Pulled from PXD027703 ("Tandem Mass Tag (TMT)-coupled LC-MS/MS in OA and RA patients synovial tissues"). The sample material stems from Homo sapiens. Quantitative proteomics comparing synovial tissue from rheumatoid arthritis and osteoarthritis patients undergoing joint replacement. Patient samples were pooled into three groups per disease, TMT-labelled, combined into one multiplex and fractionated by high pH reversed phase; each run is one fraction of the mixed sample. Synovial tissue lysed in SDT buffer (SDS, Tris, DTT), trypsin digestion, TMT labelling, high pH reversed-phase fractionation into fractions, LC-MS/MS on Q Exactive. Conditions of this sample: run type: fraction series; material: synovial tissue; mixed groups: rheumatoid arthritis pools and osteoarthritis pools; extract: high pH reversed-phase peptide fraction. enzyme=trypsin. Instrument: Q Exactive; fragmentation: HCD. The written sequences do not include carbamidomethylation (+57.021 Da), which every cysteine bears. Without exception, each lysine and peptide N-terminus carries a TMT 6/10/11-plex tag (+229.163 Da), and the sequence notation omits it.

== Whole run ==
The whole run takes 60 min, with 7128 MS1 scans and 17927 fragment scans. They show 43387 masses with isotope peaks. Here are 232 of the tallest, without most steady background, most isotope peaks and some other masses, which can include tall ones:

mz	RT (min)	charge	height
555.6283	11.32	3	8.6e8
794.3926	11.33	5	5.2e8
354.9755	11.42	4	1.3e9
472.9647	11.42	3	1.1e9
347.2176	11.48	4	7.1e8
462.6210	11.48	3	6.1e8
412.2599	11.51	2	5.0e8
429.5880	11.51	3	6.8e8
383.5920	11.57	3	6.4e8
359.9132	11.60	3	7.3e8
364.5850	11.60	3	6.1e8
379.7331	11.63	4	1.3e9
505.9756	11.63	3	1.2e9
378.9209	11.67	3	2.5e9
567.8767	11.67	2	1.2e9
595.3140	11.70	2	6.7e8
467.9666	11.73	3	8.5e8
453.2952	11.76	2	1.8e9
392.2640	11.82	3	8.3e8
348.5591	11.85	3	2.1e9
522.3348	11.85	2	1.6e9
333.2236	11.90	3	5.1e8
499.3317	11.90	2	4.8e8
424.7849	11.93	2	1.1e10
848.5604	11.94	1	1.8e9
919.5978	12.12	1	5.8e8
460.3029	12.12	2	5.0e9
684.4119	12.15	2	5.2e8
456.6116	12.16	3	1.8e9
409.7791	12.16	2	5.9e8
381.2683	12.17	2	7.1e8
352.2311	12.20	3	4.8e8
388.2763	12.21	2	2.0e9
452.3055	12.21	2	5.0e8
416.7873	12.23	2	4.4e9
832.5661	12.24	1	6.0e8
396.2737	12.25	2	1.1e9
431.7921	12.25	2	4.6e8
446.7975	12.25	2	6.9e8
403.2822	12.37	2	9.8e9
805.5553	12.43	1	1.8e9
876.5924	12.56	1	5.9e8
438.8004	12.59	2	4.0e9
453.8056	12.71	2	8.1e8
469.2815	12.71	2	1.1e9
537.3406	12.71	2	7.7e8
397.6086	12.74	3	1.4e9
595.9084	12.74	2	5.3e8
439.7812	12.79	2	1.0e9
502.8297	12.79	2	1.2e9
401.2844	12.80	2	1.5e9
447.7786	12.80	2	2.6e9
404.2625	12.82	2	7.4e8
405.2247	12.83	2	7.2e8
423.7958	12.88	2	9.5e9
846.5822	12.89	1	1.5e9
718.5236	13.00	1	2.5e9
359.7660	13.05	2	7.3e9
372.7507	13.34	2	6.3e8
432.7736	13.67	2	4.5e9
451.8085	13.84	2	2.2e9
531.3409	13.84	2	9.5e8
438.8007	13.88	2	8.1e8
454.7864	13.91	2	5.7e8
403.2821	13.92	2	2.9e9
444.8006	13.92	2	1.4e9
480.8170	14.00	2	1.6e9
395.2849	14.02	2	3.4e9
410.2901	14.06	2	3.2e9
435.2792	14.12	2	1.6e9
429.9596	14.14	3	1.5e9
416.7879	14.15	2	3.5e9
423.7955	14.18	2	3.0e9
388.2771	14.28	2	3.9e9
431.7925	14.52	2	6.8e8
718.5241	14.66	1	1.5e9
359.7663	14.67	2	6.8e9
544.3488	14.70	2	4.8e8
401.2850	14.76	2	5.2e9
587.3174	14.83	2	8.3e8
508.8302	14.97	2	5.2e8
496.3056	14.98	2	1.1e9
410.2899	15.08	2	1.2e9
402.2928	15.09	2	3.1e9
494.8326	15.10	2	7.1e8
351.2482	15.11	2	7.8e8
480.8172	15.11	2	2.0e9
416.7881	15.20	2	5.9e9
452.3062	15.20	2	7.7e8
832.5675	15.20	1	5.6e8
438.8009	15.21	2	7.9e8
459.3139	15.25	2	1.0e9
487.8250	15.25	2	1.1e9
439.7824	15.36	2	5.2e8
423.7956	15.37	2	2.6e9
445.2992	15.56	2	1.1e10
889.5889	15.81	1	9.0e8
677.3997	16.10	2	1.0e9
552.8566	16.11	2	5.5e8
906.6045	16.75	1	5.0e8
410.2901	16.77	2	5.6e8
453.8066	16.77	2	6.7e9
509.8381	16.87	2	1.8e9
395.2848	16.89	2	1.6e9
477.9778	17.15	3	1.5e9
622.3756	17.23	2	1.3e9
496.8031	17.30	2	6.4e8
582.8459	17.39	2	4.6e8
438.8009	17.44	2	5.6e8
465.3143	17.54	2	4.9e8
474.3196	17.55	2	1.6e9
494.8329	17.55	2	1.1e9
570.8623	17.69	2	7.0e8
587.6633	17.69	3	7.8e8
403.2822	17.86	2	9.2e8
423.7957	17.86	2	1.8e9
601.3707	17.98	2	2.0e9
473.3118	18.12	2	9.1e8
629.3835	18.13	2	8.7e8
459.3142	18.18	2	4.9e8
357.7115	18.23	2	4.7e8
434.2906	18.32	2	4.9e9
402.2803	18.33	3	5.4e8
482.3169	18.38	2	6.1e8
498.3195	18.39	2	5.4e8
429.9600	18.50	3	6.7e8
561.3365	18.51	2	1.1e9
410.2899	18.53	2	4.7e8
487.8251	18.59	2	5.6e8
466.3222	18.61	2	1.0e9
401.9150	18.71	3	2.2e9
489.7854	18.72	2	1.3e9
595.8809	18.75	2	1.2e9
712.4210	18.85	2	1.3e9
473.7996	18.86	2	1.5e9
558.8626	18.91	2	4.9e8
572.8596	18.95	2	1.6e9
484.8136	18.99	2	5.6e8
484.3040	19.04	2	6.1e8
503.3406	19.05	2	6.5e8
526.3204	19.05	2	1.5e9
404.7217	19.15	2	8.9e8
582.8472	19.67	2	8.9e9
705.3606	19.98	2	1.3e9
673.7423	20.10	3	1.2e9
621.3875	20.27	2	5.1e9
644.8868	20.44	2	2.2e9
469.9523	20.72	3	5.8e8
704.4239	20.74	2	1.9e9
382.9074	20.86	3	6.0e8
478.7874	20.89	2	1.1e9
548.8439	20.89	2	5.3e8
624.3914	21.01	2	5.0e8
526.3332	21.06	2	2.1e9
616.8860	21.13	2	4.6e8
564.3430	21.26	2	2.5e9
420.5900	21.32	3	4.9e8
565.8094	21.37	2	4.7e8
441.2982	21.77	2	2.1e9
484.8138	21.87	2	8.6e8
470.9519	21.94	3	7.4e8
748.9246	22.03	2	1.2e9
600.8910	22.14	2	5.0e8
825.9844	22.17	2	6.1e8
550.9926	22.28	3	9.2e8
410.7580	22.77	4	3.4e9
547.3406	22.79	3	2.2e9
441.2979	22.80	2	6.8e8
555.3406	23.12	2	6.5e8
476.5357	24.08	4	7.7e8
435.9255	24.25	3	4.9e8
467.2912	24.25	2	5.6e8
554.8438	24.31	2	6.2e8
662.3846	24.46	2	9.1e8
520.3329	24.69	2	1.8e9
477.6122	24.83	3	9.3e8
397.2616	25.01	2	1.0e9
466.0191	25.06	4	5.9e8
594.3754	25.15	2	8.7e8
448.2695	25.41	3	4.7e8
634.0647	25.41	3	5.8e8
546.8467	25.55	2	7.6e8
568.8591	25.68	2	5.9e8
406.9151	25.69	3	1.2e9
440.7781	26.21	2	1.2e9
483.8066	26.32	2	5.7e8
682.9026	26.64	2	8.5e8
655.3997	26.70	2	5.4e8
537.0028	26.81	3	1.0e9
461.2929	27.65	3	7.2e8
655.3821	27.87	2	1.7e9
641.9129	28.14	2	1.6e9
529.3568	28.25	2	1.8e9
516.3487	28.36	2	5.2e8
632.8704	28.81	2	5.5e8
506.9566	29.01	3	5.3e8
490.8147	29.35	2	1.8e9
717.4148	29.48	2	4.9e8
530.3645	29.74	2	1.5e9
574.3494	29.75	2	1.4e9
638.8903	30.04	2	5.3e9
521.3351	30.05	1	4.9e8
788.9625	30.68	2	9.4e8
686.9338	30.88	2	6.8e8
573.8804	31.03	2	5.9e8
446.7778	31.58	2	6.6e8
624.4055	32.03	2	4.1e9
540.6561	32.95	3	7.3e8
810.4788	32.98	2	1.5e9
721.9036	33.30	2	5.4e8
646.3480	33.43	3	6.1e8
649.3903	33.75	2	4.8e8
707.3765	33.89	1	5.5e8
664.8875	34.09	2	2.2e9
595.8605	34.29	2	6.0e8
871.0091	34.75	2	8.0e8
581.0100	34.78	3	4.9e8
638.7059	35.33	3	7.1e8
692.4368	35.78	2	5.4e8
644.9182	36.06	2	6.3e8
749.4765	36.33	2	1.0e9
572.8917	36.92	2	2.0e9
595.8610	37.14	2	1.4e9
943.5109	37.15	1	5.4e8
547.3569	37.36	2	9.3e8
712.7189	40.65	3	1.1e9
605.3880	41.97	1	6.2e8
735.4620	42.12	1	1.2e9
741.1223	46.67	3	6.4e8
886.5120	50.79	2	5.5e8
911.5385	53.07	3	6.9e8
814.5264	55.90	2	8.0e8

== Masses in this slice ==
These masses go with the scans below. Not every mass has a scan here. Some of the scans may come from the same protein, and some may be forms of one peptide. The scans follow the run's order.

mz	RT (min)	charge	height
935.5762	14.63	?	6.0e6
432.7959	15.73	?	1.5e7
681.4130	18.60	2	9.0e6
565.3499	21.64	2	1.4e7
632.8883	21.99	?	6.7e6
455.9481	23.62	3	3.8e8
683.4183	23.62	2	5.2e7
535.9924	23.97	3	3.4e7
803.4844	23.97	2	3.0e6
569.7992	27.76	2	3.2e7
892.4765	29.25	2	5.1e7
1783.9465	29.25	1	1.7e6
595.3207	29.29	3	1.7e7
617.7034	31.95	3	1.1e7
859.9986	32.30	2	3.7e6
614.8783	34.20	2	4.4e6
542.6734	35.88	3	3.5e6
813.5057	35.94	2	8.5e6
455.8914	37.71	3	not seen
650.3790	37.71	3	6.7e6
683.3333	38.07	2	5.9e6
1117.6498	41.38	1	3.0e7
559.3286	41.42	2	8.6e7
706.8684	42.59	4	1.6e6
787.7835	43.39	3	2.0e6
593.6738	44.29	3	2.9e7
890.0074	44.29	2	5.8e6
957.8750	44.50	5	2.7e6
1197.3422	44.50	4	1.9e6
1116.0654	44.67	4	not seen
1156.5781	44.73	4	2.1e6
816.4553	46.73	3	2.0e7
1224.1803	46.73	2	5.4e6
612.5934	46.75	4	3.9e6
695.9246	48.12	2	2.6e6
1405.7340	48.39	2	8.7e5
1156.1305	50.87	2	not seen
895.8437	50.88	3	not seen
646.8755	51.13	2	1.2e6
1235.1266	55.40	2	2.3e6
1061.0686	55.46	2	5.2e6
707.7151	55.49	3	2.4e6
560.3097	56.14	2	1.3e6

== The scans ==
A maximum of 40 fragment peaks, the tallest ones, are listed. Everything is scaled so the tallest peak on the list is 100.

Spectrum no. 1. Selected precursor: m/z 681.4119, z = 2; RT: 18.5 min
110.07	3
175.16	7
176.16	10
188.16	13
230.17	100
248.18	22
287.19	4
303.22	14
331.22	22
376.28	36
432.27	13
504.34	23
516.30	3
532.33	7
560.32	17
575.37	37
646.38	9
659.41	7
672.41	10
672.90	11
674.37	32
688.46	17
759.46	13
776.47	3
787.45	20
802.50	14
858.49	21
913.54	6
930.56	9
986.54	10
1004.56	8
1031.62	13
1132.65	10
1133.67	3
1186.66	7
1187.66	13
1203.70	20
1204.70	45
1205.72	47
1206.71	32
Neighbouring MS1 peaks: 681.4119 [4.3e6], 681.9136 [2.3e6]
Identified fragments: y1 376.28; y2 504.34; y3 575.37; y4 688.46; y5 802.50; y6 930.56; y7 1031.62; y7(2+) 516.30; b1 331.22; b2 432.27; b3 560.32; b4 674.37; b5 787.45; b6 858.49; b7 986.54; y6-17 913.54; a1 303.22; a3 532.33; a4 646.38; a5 759.46; precursor-18(2+) 672.41; precursor-17(2+) 672.90; cleaved tag 230.17
Assignment: TTQNLAQK
Confidence in the match: 99%
Alternatives: none
Protein: Vesicle-associated membrane protein 5 (VAMP5, O95183)

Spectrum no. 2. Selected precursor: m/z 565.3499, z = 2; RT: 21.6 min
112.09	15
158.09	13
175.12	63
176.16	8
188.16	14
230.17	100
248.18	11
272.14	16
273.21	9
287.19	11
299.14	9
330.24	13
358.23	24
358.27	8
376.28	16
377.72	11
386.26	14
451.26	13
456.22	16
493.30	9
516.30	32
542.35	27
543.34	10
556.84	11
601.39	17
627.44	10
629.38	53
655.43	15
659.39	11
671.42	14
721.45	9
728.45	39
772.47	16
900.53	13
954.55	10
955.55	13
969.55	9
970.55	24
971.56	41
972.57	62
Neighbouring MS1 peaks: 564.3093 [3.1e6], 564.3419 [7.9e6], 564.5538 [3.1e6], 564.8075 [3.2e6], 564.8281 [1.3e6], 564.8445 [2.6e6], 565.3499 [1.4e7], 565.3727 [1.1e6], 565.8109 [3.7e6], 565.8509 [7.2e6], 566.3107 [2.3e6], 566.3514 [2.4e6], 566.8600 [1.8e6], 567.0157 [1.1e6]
Identified fragments: y1 175.12; y6 671.42; y7 772.47; b1 358.23; b3 516.30; b4 629.38; b5 728.45; y1-17 158.09; y2-17 272.14; a1 330.24; a4 601.39; precursor-17(2+) 556.84; imm(R-17) 112.09; cleaved tag 230.17
Assignment: QTGIVLNR
Confidence in the match: 99%
Alternatives: none
Protein: Splicing factor 3B subunit 2 (SF3B2, Q13435)

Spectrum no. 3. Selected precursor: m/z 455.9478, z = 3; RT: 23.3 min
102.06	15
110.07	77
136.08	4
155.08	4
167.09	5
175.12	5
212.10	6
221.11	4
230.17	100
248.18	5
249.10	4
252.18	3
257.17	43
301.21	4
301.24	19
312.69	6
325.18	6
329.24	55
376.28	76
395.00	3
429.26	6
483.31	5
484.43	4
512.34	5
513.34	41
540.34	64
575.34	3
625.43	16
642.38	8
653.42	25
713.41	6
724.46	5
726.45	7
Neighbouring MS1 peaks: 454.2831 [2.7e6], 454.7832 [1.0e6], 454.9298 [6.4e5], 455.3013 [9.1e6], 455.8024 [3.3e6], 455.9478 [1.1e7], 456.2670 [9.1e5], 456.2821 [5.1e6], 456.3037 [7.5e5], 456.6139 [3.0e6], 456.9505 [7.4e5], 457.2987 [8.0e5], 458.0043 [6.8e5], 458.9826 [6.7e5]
Identified fragments: y1 376.28; y2 513.34; y2(2+) 257.17; y3 642.38; y4 713.41; b1 329.24; b3 483.31; b4 540.34; b5 653.42; b6 724.46; y3-18(2+) 312.69; a1 301.24; a4 512.34; a5 625.43; int PG 155.08; int PGG 212.10; int PGGL 325.18; imm(E) 102.06; imm(H) 110.07; cleaved tag 230.17
Assignment: VPGGLAEHK
Confidence in the match: 99%
Alternatives: none
Protein: Decorin (DCN, P07585)

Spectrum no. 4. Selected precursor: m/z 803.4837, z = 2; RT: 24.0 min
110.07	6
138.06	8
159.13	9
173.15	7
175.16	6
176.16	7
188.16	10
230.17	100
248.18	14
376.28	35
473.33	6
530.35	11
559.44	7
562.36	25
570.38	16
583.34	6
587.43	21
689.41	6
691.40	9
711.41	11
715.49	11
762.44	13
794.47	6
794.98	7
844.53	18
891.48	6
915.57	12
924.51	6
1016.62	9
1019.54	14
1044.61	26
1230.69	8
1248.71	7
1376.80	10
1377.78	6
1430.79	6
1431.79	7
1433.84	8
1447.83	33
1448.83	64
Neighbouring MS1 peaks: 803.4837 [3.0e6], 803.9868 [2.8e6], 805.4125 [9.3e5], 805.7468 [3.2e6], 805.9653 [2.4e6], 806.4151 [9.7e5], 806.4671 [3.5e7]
Identified fragments: y1 376.28; y2 562.36; y3 691.40; y4 762.44; y5 891.48; y6 1019.54; b1 587.43; b2 715.49; b3 844.53; b4 915.57; b5 1044.61; b6 1230.69; a1 559.44; precursor-17(2+) 794.98; cleaved tag 230.17
Assignment: KQEAEWK
Confidence in the match: 99%
Alternatives: none
Protein: Clathrin light chain A (CLTA, P09496)

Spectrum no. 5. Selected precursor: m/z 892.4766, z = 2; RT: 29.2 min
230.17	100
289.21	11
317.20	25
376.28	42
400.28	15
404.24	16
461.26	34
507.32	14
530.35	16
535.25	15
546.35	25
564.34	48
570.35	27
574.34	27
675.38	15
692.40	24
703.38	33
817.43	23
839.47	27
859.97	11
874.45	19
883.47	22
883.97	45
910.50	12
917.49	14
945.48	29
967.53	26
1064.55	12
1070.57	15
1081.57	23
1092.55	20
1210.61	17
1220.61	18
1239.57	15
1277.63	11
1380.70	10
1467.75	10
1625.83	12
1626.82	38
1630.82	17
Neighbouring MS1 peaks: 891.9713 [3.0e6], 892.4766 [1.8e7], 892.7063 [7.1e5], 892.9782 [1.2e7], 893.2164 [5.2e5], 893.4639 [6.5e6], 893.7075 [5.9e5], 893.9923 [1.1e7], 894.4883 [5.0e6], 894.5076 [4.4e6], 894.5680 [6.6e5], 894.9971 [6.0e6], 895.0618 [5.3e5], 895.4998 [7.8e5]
Identified fragments: y1 376.28; y2 507.32; y3 564.34; y4 692.40; y5 839.47; y6 910.50; y7 967.53; y8 1081.57; y9 1210.61; y12 1467.75; b1 317.20; b2 404.24; b3 461.26; b4 574.34; b5 703.38; b6 817.43; b7 874.45; b8 945.48; b9 1092.55; b10 1220.61; b11 1277.63; y8-17 1064.55; a1 289.21; a4 546.35; a8 917.49; precursor-18(2+) 883.47; precursor-17(2+) 883.97; cleaved tag 230.17
Assignment: SSGIENGAFQGMK
Confidence in the match: 99%
Alternatives: none
Protein: Decorin (DCN, P07585)

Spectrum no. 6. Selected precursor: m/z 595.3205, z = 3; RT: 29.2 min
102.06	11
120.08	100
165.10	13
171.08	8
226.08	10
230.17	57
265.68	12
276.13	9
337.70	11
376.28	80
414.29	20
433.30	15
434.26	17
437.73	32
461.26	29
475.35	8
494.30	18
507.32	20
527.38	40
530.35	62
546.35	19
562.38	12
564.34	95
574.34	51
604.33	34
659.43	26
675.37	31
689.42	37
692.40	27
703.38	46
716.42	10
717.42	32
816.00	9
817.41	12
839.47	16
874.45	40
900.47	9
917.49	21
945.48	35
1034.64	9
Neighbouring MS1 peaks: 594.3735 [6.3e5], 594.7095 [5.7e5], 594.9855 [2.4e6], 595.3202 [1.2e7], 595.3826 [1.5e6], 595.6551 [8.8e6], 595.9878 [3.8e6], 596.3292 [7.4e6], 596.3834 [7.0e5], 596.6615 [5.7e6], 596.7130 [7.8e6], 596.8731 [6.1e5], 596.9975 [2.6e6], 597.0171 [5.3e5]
Same neutral mass as scan 5, in a different charge state and at about the same time. Shared peaks include scan 5's b5, b7, b8, y1, y2, y3, y4 and y5.
Identified fragments: y1 376.28; y2 507.32; y3 564.34; y4 692.40; y5 839.47; b3 461.26; b4 574.34; b5 703.38; b7 874.45; b8 945.48; y4-17 675.37; a4 546.35; a8 917.49; int FQ 276.13; imm(E) 102.06; imm(F) 120.08; cleaved tag 230.17
Assignment: SSGIENGAFQGMK
Confidence in the match: 99%
Alternatives: none
Protein: Decorin (DCN, P07585)

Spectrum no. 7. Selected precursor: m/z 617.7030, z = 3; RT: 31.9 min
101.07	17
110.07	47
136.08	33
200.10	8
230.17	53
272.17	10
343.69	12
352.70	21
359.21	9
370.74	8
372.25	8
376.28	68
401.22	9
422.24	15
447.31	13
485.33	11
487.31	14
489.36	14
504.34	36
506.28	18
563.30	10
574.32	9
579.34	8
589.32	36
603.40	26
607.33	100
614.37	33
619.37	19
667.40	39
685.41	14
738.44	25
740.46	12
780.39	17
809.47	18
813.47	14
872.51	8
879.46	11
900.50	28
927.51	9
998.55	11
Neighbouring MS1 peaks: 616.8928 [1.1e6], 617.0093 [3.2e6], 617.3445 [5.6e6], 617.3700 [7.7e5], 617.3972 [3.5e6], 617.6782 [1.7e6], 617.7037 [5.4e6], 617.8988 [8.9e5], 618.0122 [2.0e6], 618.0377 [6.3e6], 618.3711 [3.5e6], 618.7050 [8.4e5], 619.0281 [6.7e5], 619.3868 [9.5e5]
Identified fragments: y1 376.28; y2 489.36; y3 603.40; y4 740.46; y4(2+) 370.74; y9(2+) 619.37; b2 372.25; b3 485.33; b4 614.37; b5 685.41; b6 813.47; b7 927.51; b8 998.55; b5-18 667.40; imm(Q) 101.07; imm(H) 110.07; cleaved tag 230.17
Assignment: AALEAQNALHNIK
Confidence in the match: 99%
Alternatives: none
Protein: CUGBP Elav-like family member 2 (CELF2, O95319)

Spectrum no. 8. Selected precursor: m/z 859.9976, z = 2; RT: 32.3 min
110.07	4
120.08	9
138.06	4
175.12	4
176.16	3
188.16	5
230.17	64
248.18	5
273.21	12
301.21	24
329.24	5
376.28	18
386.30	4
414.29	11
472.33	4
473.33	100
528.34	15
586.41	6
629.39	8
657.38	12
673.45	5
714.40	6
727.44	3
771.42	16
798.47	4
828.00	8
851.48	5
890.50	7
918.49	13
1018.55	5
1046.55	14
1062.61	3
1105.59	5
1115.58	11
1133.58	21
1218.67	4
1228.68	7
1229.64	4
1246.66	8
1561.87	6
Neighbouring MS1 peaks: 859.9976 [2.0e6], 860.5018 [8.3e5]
Identified fragments: y1 376.28; y2 473.33; y3 586.41; y4 673.45; y8 1062.61; b1 301.21; b2 414.29; b3 528.34; b4 657.38; b5 714.40; b6 771.42; b7 918.49; b8 1046.55; b9 1133.58; b10 1246.66; b9-18 1115.58; b10-17 1229.64; a1 273.21; a2 386.30; a4 629.39; a7 890.50; a8 1018.55; a9 1105.59; a10 1218.67; precursor-17(2+) 851.48; imm(F) 120.08; cleaved tag 230.17
Assignment: ALNEGGFQSIPK
Confidence in the match: 99%
Alternatives: none
Protein: Electron transfer flavoprotein-ubiquinone oxidoreductase, mitochondrial (ETFDH, Q16134)

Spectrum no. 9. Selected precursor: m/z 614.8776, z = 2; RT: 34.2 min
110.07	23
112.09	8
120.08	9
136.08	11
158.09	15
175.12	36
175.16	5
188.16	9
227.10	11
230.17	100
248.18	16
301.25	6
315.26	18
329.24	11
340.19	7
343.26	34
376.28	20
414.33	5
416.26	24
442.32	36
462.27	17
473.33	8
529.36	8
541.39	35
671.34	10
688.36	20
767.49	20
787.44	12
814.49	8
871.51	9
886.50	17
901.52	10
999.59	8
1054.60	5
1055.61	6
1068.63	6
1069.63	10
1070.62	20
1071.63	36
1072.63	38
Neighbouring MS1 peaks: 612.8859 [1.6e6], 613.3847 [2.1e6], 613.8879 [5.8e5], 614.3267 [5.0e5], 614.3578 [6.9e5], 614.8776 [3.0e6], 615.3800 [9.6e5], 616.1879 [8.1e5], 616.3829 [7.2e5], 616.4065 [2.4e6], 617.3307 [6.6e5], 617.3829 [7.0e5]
Identified fragments: y1 175.12; y4 462.27; y6 688.36; y7 787.44; y8 886.50; b1 343.26; b2 442.32; b3 541.39; b5 767.49; y1-17 158.09; y6-17 671.34; a1 315.26; a2 414.33; int PEL 340.19; imm(R-17) 112.09; cleaved tag 230.17
Assignment: LVVPELSSR
Confidence in the match: 99%
Alternatives: none
Protein: Coiled-coil domain-containing protein 22 (CCDC22, O60826)
Apparently also in the isolation window: VLSIGDGIAR (2+, m/z 615.38): y4 416.26; b3 529.36; b6 814.49; b7 871.51; y9 901.52

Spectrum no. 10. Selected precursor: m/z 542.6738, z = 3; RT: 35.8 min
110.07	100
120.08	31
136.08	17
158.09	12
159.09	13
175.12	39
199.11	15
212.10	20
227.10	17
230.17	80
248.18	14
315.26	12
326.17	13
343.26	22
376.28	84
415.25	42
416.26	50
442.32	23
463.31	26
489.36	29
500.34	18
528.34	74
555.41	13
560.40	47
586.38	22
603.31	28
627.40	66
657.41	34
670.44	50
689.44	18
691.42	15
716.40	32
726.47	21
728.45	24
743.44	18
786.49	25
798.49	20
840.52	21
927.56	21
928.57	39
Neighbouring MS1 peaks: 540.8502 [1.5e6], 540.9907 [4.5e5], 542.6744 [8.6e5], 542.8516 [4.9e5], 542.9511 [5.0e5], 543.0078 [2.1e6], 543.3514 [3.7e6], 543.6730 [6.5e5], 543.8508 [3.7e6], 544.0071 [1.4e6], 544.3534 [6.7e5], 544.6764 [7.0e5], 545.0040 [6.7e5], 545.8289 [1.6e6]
Identified fragments: y1 376.28; y2 489.36; y3 560.40; y4 689.44; y5 786.49; b2 415.25; b3 528.34; b4 627.40; b5 726.47; b6 840.52; a3 500.34; cleaved tag 230.17
Assignment: GQLVVNPEALK
Confidence in the match: 99%
Alternatives: none
Protein: Guanylate-binding protein 2 (GBP2, P32456)

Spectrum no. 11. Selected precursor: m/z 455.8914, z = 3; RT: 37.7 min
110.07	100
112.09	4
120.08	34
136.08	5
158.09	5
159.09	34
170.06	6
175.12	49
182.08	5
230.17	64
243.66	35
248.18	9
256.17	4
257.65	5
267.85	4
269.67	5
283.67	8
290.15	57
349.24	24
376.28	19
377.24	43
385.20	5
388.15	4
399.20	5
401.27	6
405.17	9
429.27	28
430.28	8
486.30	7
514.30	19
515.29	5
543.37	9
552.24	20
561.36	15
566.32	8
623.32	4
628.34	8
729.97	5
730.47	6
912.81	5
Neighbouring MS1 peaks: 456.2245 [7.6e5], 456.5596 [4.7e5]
Identified fragments: y1 175.12; y2 290.15; y3 405.17; y4 552.24; b1 377.24; b2 514.30; b2(2+) 257.65; b3 628.34; y1-17 158.09; y3-17 388.15; b4-17(2+) 399.20; a1 349.24; a2 486.30; imm(H) 110.07; imm(R-17) 112.09; imm(F) 120.08; imm(W) 159.09; cleaved tag 230.17
Assignment: FHNWFDDR
Confidence in the match: 99%
Alternatives: none
Protein: Dolichyl-diphosphooligosaccharide--protein glycosyltransferase subunit STT3A (STT3A, P46977)

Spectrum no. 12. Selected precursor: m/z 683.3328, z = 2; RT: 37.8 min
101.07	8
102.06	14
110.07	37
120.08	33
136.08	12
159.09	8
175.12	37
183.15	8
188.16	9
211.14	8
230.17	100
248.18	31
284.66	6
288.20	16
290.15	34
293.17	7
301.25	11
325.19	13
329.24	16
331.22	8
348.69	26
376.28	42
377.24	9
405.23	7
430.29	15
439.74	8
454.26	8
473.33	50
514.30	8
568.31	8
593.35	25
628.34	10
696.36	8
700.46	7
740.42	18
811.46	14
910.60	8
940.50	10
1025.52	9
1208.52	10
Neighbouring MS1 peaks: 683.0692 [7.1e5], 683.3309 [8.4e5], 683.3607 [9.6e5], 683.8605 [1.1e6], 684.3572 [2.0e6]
The same neutral mass as scan 11, in a different charge state and at about the same time. Shared peaks include scan 11's b1, b2, b3, y1 and y2.
Identified fragments: y1 175.12; y2 290.15; b1 377.24; b2 514.30; b3 628.34; imm(H) 110.07; imm(F) 120.08; imm(W) 159.09; cleaved tag 230.17
Assignment: FHNWFDDR
Confidence in the match: 95%
Alternatives: none
Protein: Dolichyl-diphosphooligosaccharide--protein glycosyltransferase subunit STT3A (STT3A, P46977)

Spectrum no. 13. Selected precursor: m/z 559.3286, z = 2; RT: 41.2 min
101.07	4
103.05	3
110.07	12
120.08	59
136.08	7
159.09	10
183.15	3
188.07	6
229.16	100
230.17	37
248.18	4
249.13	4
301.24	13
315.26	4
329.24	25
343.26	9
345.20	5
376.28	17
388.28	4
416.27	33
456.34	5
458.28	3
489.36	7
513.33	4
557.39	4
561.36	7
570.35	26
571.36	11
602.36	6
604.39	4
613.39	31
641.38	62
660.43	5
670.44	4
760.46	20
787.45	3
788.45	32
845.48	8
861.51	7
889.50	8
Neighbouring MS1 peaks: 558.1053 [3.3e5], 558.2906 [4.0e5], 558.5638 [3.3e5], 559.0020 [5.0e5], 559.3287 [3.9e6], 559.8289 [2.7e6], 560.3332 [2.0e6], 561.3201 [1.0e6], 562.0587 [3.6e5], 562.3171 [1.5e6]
Identified fragments: y2 229.16; b1 329.24; b2 416.27; b3 513.33; b4 570.35; b5 641.38; b6 788.45; b7 889.50; a1 301.24; a2 388.28; a5 613.39; a6 760.46; a7 861.51; int FT 249.13; imm(F) 120.08; cleaved tag 230.17
Assignment: VSPGAFTPL
Confidence in the match: 99%
Alternatives: none
Protein: Decorin (DCN, P07585)

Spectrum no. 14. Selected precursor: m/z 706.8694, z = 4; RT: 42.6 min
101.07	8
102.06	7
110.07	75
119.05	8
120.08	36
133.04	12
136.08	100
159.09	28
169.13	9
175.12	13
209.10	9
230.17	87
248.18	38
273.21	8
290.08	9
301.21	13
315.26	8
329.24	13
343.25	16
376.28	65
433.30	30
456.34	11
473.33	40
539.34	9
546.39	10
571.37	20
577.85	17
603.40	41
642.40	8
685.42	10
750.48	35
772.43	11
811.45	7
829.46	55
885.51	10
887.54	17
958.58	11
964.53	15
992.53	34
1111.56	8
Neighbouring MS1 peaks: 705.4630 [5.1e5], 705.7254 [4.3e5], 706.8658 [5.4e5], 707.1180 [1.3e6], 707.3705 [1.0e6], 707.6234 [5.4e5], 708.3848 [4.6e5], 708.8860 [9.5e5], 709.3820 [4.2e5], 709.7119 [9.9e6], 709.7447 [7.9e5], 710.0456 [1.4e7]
Identified fragments: y1 376.28; y2 433.30; y3 546.39; y4 603.40; y5 750.48; y6 887.54; y7 958.58; y9(2+) 577.85; b1 343.25; b2 456.34; b3 571.37; b5 685.42; b7 829.46; b8 992.53; b7-18 811.45; a1 315.26; a8 964.53; int AH 209.10; int CE 290.08; imm(E) 102.06; imm(H) 110.07; imm(F) 120.08; imm(C(cam)) 133.04; imm(Y) 136.08; cleaved tag 230.17
Assignment: IIDGGSGYLCEM[+15.9949]EPVAHFGLGK
Confidence in the match: 99%
Alternatives: none
Protein: Cartilage acidic protein 1 (CRTAC1, Q9NQ79)

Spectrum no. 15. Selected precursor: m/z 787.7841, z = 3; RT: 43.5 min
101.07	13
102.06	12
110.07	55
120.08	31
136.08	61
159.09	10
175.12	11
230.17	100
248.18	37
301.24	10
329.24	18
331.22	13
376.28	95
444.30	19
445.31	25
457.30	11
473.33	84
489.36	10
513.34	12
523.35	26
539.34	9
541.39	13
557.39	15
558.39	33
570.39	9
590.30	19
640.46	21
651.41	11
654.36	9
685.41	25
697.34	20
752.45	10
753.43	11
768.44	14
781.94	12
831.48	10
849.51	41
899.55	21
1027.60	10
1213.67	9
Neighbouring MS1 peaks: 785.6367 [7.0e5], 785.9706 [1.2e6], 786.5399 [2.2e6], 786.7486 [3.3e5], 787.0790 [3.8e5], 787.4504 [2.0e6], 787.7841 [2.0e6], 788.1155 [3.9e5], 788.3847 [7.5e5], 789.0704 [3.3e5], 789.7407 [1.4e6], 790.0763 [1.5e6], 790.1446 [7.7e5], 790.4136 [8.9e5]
Identified fragments: no assignments
Assignment: unassigned

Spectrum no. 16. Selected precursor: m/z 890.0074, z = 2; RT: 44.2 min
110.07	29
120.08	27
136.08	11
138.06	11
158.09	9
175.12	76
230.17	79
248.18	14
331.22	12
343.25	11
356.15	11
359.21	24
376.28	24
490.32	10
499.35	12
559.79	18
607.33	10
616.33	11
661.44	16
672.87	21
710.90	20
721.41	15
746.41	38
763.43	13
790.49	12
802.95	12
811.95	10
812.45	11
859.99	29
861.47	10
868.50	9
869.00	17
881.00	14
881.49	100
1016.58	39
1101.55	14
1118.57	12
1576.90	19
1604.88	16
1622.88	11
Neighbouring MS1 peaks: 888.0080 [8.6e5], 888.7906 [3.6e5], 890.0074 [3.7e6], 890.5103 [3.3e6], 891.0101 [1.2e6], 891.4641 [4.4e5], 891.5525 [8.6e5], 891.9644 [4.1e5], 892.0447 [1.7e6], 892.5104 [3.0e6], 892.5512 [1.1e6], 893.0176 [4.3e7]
Identified fragments: y1 175.12; y5 661.44; y6 790.49; y8 1016.58; y11(2+) 710.90; b1 359.21; b3 607.33; b4 763.43; b7 1118.57; b7(2+) 559.79; b8(2+) 616.33; b9(2+) 672.87; b10(2+) 746.41; b11 1604.88; b11(2+) 802.95; y1-17 158.09; b7-17 1101.55; a1 331.22; a11 1576.90; precursor-18(2+) 881.00; precursor-17(2+) 881.49; int PEE 356.15; imm(F) 120.08; cleaved tag 230.17
Assignment: EFTRPEEIIFLR
Confidence in the match: 99%
Alternatives: none
Protein: Fibulin-1 (FBLN1, P23142)

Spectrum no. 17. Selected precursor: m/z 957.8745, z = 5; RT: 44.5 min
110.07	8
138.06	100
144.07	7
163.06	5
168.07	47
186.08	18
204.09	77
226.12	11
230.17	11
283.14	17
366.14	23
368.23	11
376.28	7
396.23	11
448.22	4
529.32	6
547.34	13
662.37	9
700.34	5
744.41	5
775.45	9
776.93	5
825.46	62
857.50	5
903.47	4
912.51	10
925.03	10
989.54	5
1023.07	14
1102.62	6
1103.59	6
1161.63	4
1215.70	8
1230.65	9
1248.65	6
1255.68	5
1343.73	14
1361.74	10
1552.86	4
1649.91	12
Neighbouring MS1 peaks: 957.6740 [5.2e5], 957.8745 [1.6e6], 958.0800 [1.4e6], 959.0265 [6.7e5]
Identified fragments: no assignments
Assignment: no reliable match

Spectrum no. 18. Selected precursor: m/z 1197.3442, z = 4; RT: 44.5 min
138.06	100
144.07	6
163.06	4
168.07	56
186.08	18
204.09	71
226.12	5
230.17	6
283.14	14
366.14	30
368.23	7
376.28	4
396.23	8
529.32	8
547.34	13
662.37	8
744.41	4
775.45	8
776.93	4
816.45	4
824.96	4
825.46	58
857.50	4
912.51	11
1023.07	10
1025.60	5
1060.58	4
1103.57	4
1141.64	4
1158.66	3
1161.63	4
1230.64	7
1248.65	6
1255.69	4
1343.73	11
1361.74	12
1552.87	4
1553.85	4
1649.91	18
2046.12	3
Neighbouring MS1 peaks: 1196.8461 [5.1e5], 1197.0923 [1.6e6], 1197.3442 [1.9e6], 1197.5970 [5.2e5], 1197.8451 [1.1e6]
Identified fragments: no assignments
Assignment: no reliable match

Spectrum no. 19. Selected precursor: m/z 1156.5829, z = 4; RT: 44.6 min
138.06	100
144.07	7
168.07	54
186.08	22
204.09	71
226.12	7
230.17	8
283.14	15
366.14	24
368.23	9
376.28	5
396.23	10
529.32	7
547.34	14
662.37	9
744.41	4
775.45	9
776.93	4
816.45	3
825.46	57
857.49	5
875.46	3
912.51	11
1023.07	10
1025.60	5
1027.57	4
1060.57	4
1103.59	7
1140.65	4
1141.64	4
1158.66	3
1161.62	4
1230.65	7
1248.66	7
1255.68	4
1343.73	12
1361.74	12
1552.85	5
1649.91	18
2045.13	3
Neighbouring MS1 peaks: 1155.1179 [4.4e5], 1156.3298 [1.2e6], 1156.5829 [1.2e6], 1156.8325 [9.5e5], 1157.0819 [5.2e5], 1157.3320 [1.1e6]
Identified fragments: no assignments
Assignment: unassigned

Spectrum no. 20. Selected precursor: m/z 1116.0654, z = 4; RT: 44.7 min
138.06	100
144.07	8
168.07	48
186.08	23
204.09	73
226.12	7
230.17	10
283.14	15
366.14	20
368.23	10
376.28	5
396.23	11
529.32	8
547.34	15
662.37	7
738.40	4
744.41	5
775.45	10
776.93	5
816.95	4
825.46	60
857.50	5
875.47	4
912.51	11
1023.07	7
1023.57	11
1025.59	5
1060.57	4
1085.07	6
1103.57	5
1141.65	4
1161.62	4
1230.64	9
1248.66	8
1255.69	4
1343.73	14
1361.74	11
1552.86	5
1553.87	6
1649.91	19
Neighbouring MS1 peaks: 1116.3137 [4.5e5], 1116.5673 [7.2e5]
Identified fragments: no assignments
Assignment: unknown

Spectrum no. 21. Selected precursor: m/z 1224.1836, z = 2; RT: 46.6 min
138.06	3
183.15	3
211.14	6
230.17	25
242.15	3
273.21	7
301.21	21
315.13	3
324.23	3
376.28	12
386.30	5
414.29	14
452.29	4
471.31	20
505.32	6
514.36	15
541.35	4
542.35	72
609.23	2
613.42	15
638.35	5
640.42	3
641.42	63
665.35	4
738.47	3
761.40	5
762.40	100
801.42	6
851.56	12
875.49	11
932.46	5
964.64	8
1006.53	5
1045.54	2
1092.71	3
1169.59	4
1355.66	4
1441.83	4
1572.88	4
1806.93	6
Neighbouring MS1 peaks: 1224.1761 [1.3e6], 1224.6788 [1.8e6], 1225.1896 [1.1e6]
Identified fragments: y1 376.28; y2 505.32; y3 665.35; y4 762.40; y5 875.49; y6 1006.53; y7 1169.59; y9 1355.66; y13 1806.93; b1 301.21; b2 414.29; b3 471.31; b4 542.35; b5 641.42; b6 738.47; b7 851.56; b8 964.64; b9 1092.71; b12 1441.83; b13 1572.88; a1 273.21; a2 386.30; a4 514.36; a5 613.42; int PL-28 183.15; int PL 211.14; int IQ 242.15; int QGE 315.13; int PLI 324.23; int PLIQ 452.29; int PLIQGE 638.35; cleaved tag 230.17
Assignment: AIGAVPLIQGEYMIPCEK
Confidence in the match: 99%
Alternatives: none
Protein: Cathepsin D (CTSD, P07339)

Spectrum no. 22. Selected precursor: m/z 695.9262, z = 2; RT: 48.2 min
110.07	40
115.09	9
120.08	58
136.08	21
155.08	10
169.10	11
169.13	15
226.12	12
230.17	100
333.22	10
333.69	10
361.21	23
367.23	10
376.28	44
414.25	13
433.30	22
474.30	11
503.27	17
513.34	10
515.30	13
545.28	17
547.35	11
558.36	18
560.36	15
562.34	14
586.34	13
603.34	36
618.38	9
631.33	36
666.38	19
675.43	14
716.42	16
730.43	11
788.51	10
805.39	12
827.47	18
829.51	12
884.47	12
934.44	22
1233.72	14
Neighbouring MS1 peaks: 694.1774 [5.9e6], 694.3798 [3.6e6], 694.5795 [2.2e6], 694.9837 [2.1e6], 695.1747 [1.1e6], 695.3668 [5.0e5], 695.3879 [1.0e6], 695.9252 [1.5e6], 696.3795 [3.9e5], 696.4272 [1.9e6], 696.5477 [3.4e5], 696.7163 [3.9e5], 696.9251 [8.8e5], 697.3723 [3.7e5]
Identified fragments: y1 376.28; y2 433.30; y3 562.34; y4 675.43; y5 788.51; b1 361.21; b2 474.30; b3 603.34; b4 716.42; b5 829.51; a1 333.22; cleaved tag 230.17
Assignment: MLEILEGK
Confidence in the match: 99%
Alternatives: none
Protein: Eukaryotic translation initiation factor 4 gamma 2 (EIF4G2, P78344)

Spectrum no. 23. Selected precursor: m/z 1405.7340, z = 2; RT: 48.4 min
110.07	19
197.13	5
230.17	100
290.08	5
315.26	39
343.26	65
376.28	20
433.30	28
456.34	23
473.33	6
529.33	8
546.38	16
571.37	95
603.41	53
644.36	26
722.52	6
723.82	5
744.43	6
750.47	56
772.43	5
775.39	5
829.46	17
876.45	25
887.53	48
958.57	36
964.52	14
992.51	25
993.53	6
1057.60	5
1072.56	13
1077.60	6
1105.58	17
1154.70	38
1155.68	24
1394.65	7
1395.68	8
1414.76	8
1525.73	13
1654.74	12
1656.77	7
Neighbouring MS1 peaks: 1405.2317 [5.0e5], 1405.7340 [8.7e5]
Identified fragments: y1 376.28; y2 433.30; y3 546.38; y4 603.41; y5 750.47; y6 887.53; y7 958.57; y9 1154.70; y11 1414.76; b1 343.26; b2 456.34; b3 571.37; b6 772.43; b7 829.46; b8 992.51; b12 1525.73; b13 1654.74; a1 315.26; int PV 197.13; int CE 290.08; imm(H) 110.07; cleaved tag 230.17
Assignment: IIDGGSGYLCEMEPVAHFGLGK isolated at M+2
Confidence in the match: 99%
Alternatives: none
Protein: Cartilage acidic protein 1 (CRTAC1, Q9NQ79)

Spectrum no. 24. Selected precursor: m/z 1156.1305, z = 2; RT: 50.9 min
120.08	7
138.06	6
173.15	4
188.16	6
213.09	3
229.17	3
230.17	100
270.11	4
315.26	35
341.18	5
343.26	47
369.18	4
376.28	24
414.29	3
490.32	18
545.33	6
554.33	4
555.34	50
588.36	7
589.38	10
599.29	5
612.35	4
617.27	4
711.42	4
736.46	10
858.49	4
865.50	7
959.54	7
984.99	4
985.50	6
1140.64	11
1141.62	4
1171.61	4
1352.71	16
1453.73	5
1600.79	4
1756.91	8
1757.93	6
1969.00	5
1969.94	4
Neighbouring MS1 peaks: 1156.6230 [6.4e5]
Identified fragments: y1 376.28; y2 490.32; y3 589.38; y4 736.46; y5 865.50; y7 1140.64; y9 1352.71; y10 1453.73; y11 1600.79; y13 1756.91; y15 1969.00; y15(2+) 984.99; b1 343.26; b3 555.34; b4 612.35; b5 711.42; b6 858.49; b7 959.54; b9 1171.61; a1 315.26; int PN[+0.9840] 213.09; int PN[+0.9840]G 270.11; int PN[+0.9840]GV 369.18; imm(F) 120.08; cleaved tag 230.17
Assignment: LPN[+0.9840]GVFTPDFQEFVNK
Confidence in the match: 98%
Alternatives: none
Protein: Dual specificity mitogen-activated protein kinase kinase 2 (MAP2K2, P36507)

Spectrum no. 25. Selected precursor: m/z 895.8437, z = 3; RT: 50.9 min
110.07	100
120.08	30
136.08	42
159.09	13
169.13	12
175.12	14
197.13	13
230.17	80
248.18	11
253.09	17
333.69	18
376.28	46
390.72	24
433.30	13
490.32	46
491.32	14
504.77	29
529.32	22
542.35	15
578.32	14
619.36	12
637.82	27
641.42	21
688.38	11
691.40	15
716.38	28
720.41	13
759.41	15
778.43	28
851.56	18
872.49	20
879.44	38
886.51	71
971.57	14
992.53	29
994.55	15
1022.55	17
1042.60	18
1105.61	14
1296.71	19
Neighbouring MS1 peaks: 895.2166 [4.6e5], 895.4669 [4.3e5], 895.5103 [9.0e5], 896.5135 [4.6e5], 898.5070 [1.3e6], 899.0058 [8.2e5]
Identified fragments: y1 376.28; b4 688.38; b5 759.41; b6 872.49; b7 971.57; b8 1042.60; y9-18(2+) 619.36; imm(H) 110.07; imm(F) 120.08; cleaved tag 230.17
Assignment: EELSALVAPAFAHTSQVLVDK isolated at M+2
Confidence in the match: 65%
Alternatives: none
Protein: Multifunctional protein CAD (CAD, P27708), if the peptide is right

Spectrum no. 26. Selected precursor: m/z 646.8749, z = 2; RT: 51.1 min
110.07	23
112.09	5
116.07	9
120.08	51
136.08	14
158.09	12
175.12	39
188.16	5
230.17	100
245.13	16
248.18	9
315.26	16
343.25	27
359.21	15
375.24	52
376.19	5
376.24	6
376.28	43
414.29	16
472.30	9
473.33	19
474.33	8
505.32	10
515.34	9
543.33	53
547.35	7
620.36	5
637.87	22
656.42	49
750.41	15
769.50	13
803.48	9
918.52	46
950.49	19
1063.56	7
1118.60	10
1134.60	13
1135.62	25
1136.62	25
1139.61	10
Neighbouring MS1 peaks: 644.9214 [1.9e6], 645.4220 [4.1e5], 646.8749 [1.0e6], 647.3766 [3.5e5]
Identified fragments: y1 175.12; y3 375.24; y6 750.41; y8 950.49; b1 343.25; b2 414.29; b3 543.33; b4 656.42; b5 803.48; b6 918.52; y1-17 158.09; y2-17 245.13; a1 315.26; a3 515.34; precursor-18(2+) 637.87; int LFD 376.19; imm(R-17) 112.09; imm(F) 120.08; cleaved tag 230.17
Assignment: LAELFDLSR
Confidence in the match: 99%
Alternatives: none
Protein: Kelch-like protein 22 (KLHL22, Q53GT1)

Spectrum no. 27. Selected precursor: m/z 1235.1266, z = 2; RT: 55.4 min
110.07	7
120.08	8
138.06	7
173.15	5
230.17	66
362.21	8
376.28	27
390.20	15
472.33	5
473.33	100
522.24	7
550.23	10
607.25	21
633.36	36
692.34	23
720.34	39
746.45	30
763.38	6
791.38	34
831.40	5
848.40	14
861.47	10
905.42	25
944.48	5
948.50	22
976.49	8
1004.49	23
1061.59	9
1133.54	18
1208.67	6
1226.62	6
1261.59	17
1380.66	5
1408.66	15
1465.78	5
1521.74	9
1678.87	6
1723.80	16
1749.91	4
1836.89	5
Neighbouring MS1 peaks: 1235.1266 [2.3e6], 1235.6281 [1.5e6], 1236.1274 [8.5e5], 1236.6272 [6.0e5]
Identified fragments: y1 376.28; y2 473.33; y3 633.36; y4 746.45; y5 861.47; y6 948.50; y7 1061.59; y13 1678.87; y14 1749.91; b1 390.20; b2 550.23; b3 607.25; b4 720.34; b5 791.38; b6 848.40; b7 905.42; b8 1004.49; b9 1133.54; b10 1261.59; b11 1408.66; b12 1521.74; b14 1723.80; b15 1836.89; a1 362.21; a2 522.24; a4 692.34; a5 763.38; a8 976.49; a11 1380.66; precursor-17(2+) 1226.62; imm(F) 120.08; cleaved tag 230.17
Assignment: CCGLAGGVEQFISDICPK
Confidence in the match: 99%
Alternatives: none
Protein: CD9 antigen (CD9, P21926)

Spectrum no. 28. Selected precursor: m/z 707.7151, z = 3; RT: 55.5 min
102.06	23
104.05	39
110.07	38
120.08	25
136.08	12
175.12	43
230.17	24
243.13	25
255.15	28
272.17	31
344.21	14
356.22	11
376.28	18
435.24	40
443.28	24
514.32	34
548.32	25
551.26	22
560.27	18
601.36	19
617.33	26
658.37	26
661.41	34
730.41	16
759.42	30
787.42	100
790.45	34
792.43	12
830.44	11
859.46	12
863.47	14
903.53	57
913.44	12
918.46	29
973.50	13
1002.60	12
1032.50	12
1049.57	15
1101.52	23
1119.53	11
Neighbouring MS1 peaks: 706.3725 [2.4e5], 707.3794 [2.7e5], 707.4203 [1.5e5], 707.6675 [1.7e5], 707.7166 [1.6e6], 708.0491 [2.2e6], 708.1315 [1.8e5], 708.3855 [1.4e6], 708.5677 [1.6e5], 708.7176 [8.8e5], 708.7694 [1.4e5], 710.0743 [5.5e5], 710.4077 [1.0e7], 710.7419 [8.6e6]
Identified fragments: y1 175.12; y2 272.17; y3 435.24; y4 548.32; y5 661.41; y6 790.45; y7 903.53; y8 1002.60; b1 344.21; b2 443.28; b3 514.32; b4 601.36; b5 658.37; b6 787.42; b7 918.46; b8 1032.50; b9 1119.53; y2-17 255.15; b9-18 1101.52; a6 759.42; int LE 243.13; int LEI 356.22; imm(E) 102.06; imm(M) 104.05; imm(Y) 136.08; cleaved tag 230.17
Assignment: NVASGEMNSVLEILYPR
Confidence in the match: 99%
Alternatives: none
Protein: Cartilage acidic protein 1 (CRTAC1, Q9NQ79)

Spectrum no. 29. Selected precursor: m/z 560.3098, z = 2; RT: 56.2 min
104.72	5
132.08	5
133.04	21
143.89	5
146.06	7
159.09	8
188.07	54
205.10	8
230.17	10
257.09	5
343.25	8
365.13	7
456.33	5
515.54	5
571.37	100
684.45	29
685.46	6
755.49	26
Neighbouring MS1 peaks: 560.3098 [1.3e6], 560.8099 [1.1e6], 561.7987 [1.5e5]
Identified fragments: y1 205.10; y2 365.13; b1 343.25; b2 456.33; b3 571.37; b4 684.45; b5 755.49; imm(C(cam)) 133.04; imm(W) 159.09; cleaved tag 230.17
Assignment: LLDIACW
Confidence in the match: 99%
Alternatives: none
Protein: Cathepsin D (CTSD, P07339)

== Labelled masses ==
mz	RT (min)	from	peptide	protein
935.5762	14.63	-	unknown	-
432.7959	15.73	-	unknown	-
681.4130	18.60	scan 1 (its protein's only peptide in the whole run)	TTQNLAQK	VAMP5 (rests on one peptide)
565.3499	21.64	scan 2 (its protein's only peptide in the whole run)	QTGIVLNR	SF3B2 (rests on one peptide)
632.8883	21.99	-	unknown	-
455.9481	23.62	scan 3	VPGGLAEHK	DCN
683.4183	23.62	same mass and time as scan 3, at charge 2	VPGGLAEHK	DCN
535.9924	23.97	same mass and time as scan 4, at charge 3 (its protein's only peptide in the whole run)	KQEAEWK	CLTA (rests on one peptide)
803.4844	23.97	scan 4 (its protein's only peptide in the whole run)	KQEAEWK	CLTA (rests on one peptide)
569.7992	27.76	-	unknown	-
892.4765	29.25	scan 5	SSGIENGAFQGMK	DCN
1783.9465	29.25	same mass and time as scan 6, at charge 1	SSGIENGAFQGMK	DCN
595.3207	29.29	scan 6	SSGIENGAFQGMK	DCN
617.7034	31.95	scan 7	AALEAQNALHNIK	CELF2
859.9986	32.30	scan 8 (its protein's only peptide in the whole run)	ALNEGGFQSIPK	ETFDH (rests on one peptide)
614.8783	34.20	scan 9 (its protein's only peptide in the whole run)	LVVPELSSR	CCDC22 (rests on one peptide)
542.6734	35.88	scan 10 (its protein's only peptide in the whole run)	GQLVVNPEALK	GBP2 (rests on one peptide)
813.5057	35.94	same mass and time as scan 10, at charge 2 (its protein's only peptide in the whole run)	GQLVVNPEALK	GBP2 (rests on one peptide)
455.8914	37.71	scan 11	FHNWFDDR	STT3A
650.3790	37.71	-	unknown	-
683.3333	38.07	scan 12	FHNWFDDR	STT3A
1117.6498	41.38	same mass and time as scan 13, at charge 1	VSPGAFTPL	DCN
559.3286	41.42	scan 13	VSPGAFTPL	DCN
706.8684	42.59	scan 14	IIDGGSGYLCEM[+15.9949]EPVAHFGLGK	CRTAC1
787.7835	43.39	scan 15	unknown	-
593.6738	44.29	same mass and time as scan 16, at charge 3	EFTRPEEIIFLR	FBLN1
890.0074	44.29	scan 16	EFTRPEEIIFLR	FBLN1
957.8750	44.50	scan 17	unknown	-
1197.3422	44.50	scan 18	unknown	-
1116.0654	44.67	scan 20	unknown	-
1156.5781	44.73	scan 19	unknown	-
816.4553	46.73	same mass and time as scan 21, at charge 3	AIGAVPLIQGEYMIPCEK	CTSD
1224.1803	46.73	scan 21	AIGAVPLIQGEYMIPCEK	CTSD
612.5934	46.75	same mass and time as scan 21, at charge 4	AIGAVPLIQGEYMIPCEK	CTSD
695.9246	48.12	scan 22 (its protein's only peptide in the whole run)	MLEILEGK	EIF4G2 (rests on one peptide)
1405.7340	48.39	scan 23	IIDGGSGYLCEMEPVAHFGLGK isolated at M+2	CRTAC1
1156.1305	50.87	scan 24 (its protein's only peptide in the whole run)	LPN[+0.9840]GVFTPDFQEFVNK	MAP2K2 (rests on one peptide)
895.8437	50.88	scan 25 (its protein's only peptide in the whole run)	EELSALVAPAFAHTSQVLVDK isolated at M+2 (uncertain)	CAD, if the peptide is right (rests on one peptide)
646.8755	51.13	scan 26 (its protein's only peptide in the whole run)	LAELFDLSR	KLHL22 (rests on one peptide)
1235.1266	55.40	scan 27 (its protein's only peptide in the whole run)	CCGLAGGVEQFISDICPK	CD9 (rests on one peptide)
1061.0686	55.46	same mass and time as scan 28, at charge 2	NVASGEMNSVLEILYPR	CRTAC1
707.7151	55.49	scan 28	NVASGEMNSVLEILYPR	CRTAC1
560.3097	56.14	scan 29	LLDIACW	CTSD

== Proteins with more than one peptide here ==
- Scans 3, 5, 6 and 13: 3 peptides of Decorin (DCN, P07585). These scans cover residues 120-128, 188-200 and 284-292 of its 359 residues.
- Scans 14, 23 and 28: 2 peptides of Cartilage acidic protein 1 (CRTAC1, Q9NQ79). These scans cover residues 476-497 and 516-532 of its 661 residues.
- Scans 21 and 29: 2 peptides of Cathepsin D (CTSD, P07339). These scans cover residues 112-118 and 314-331 of its 412 residues.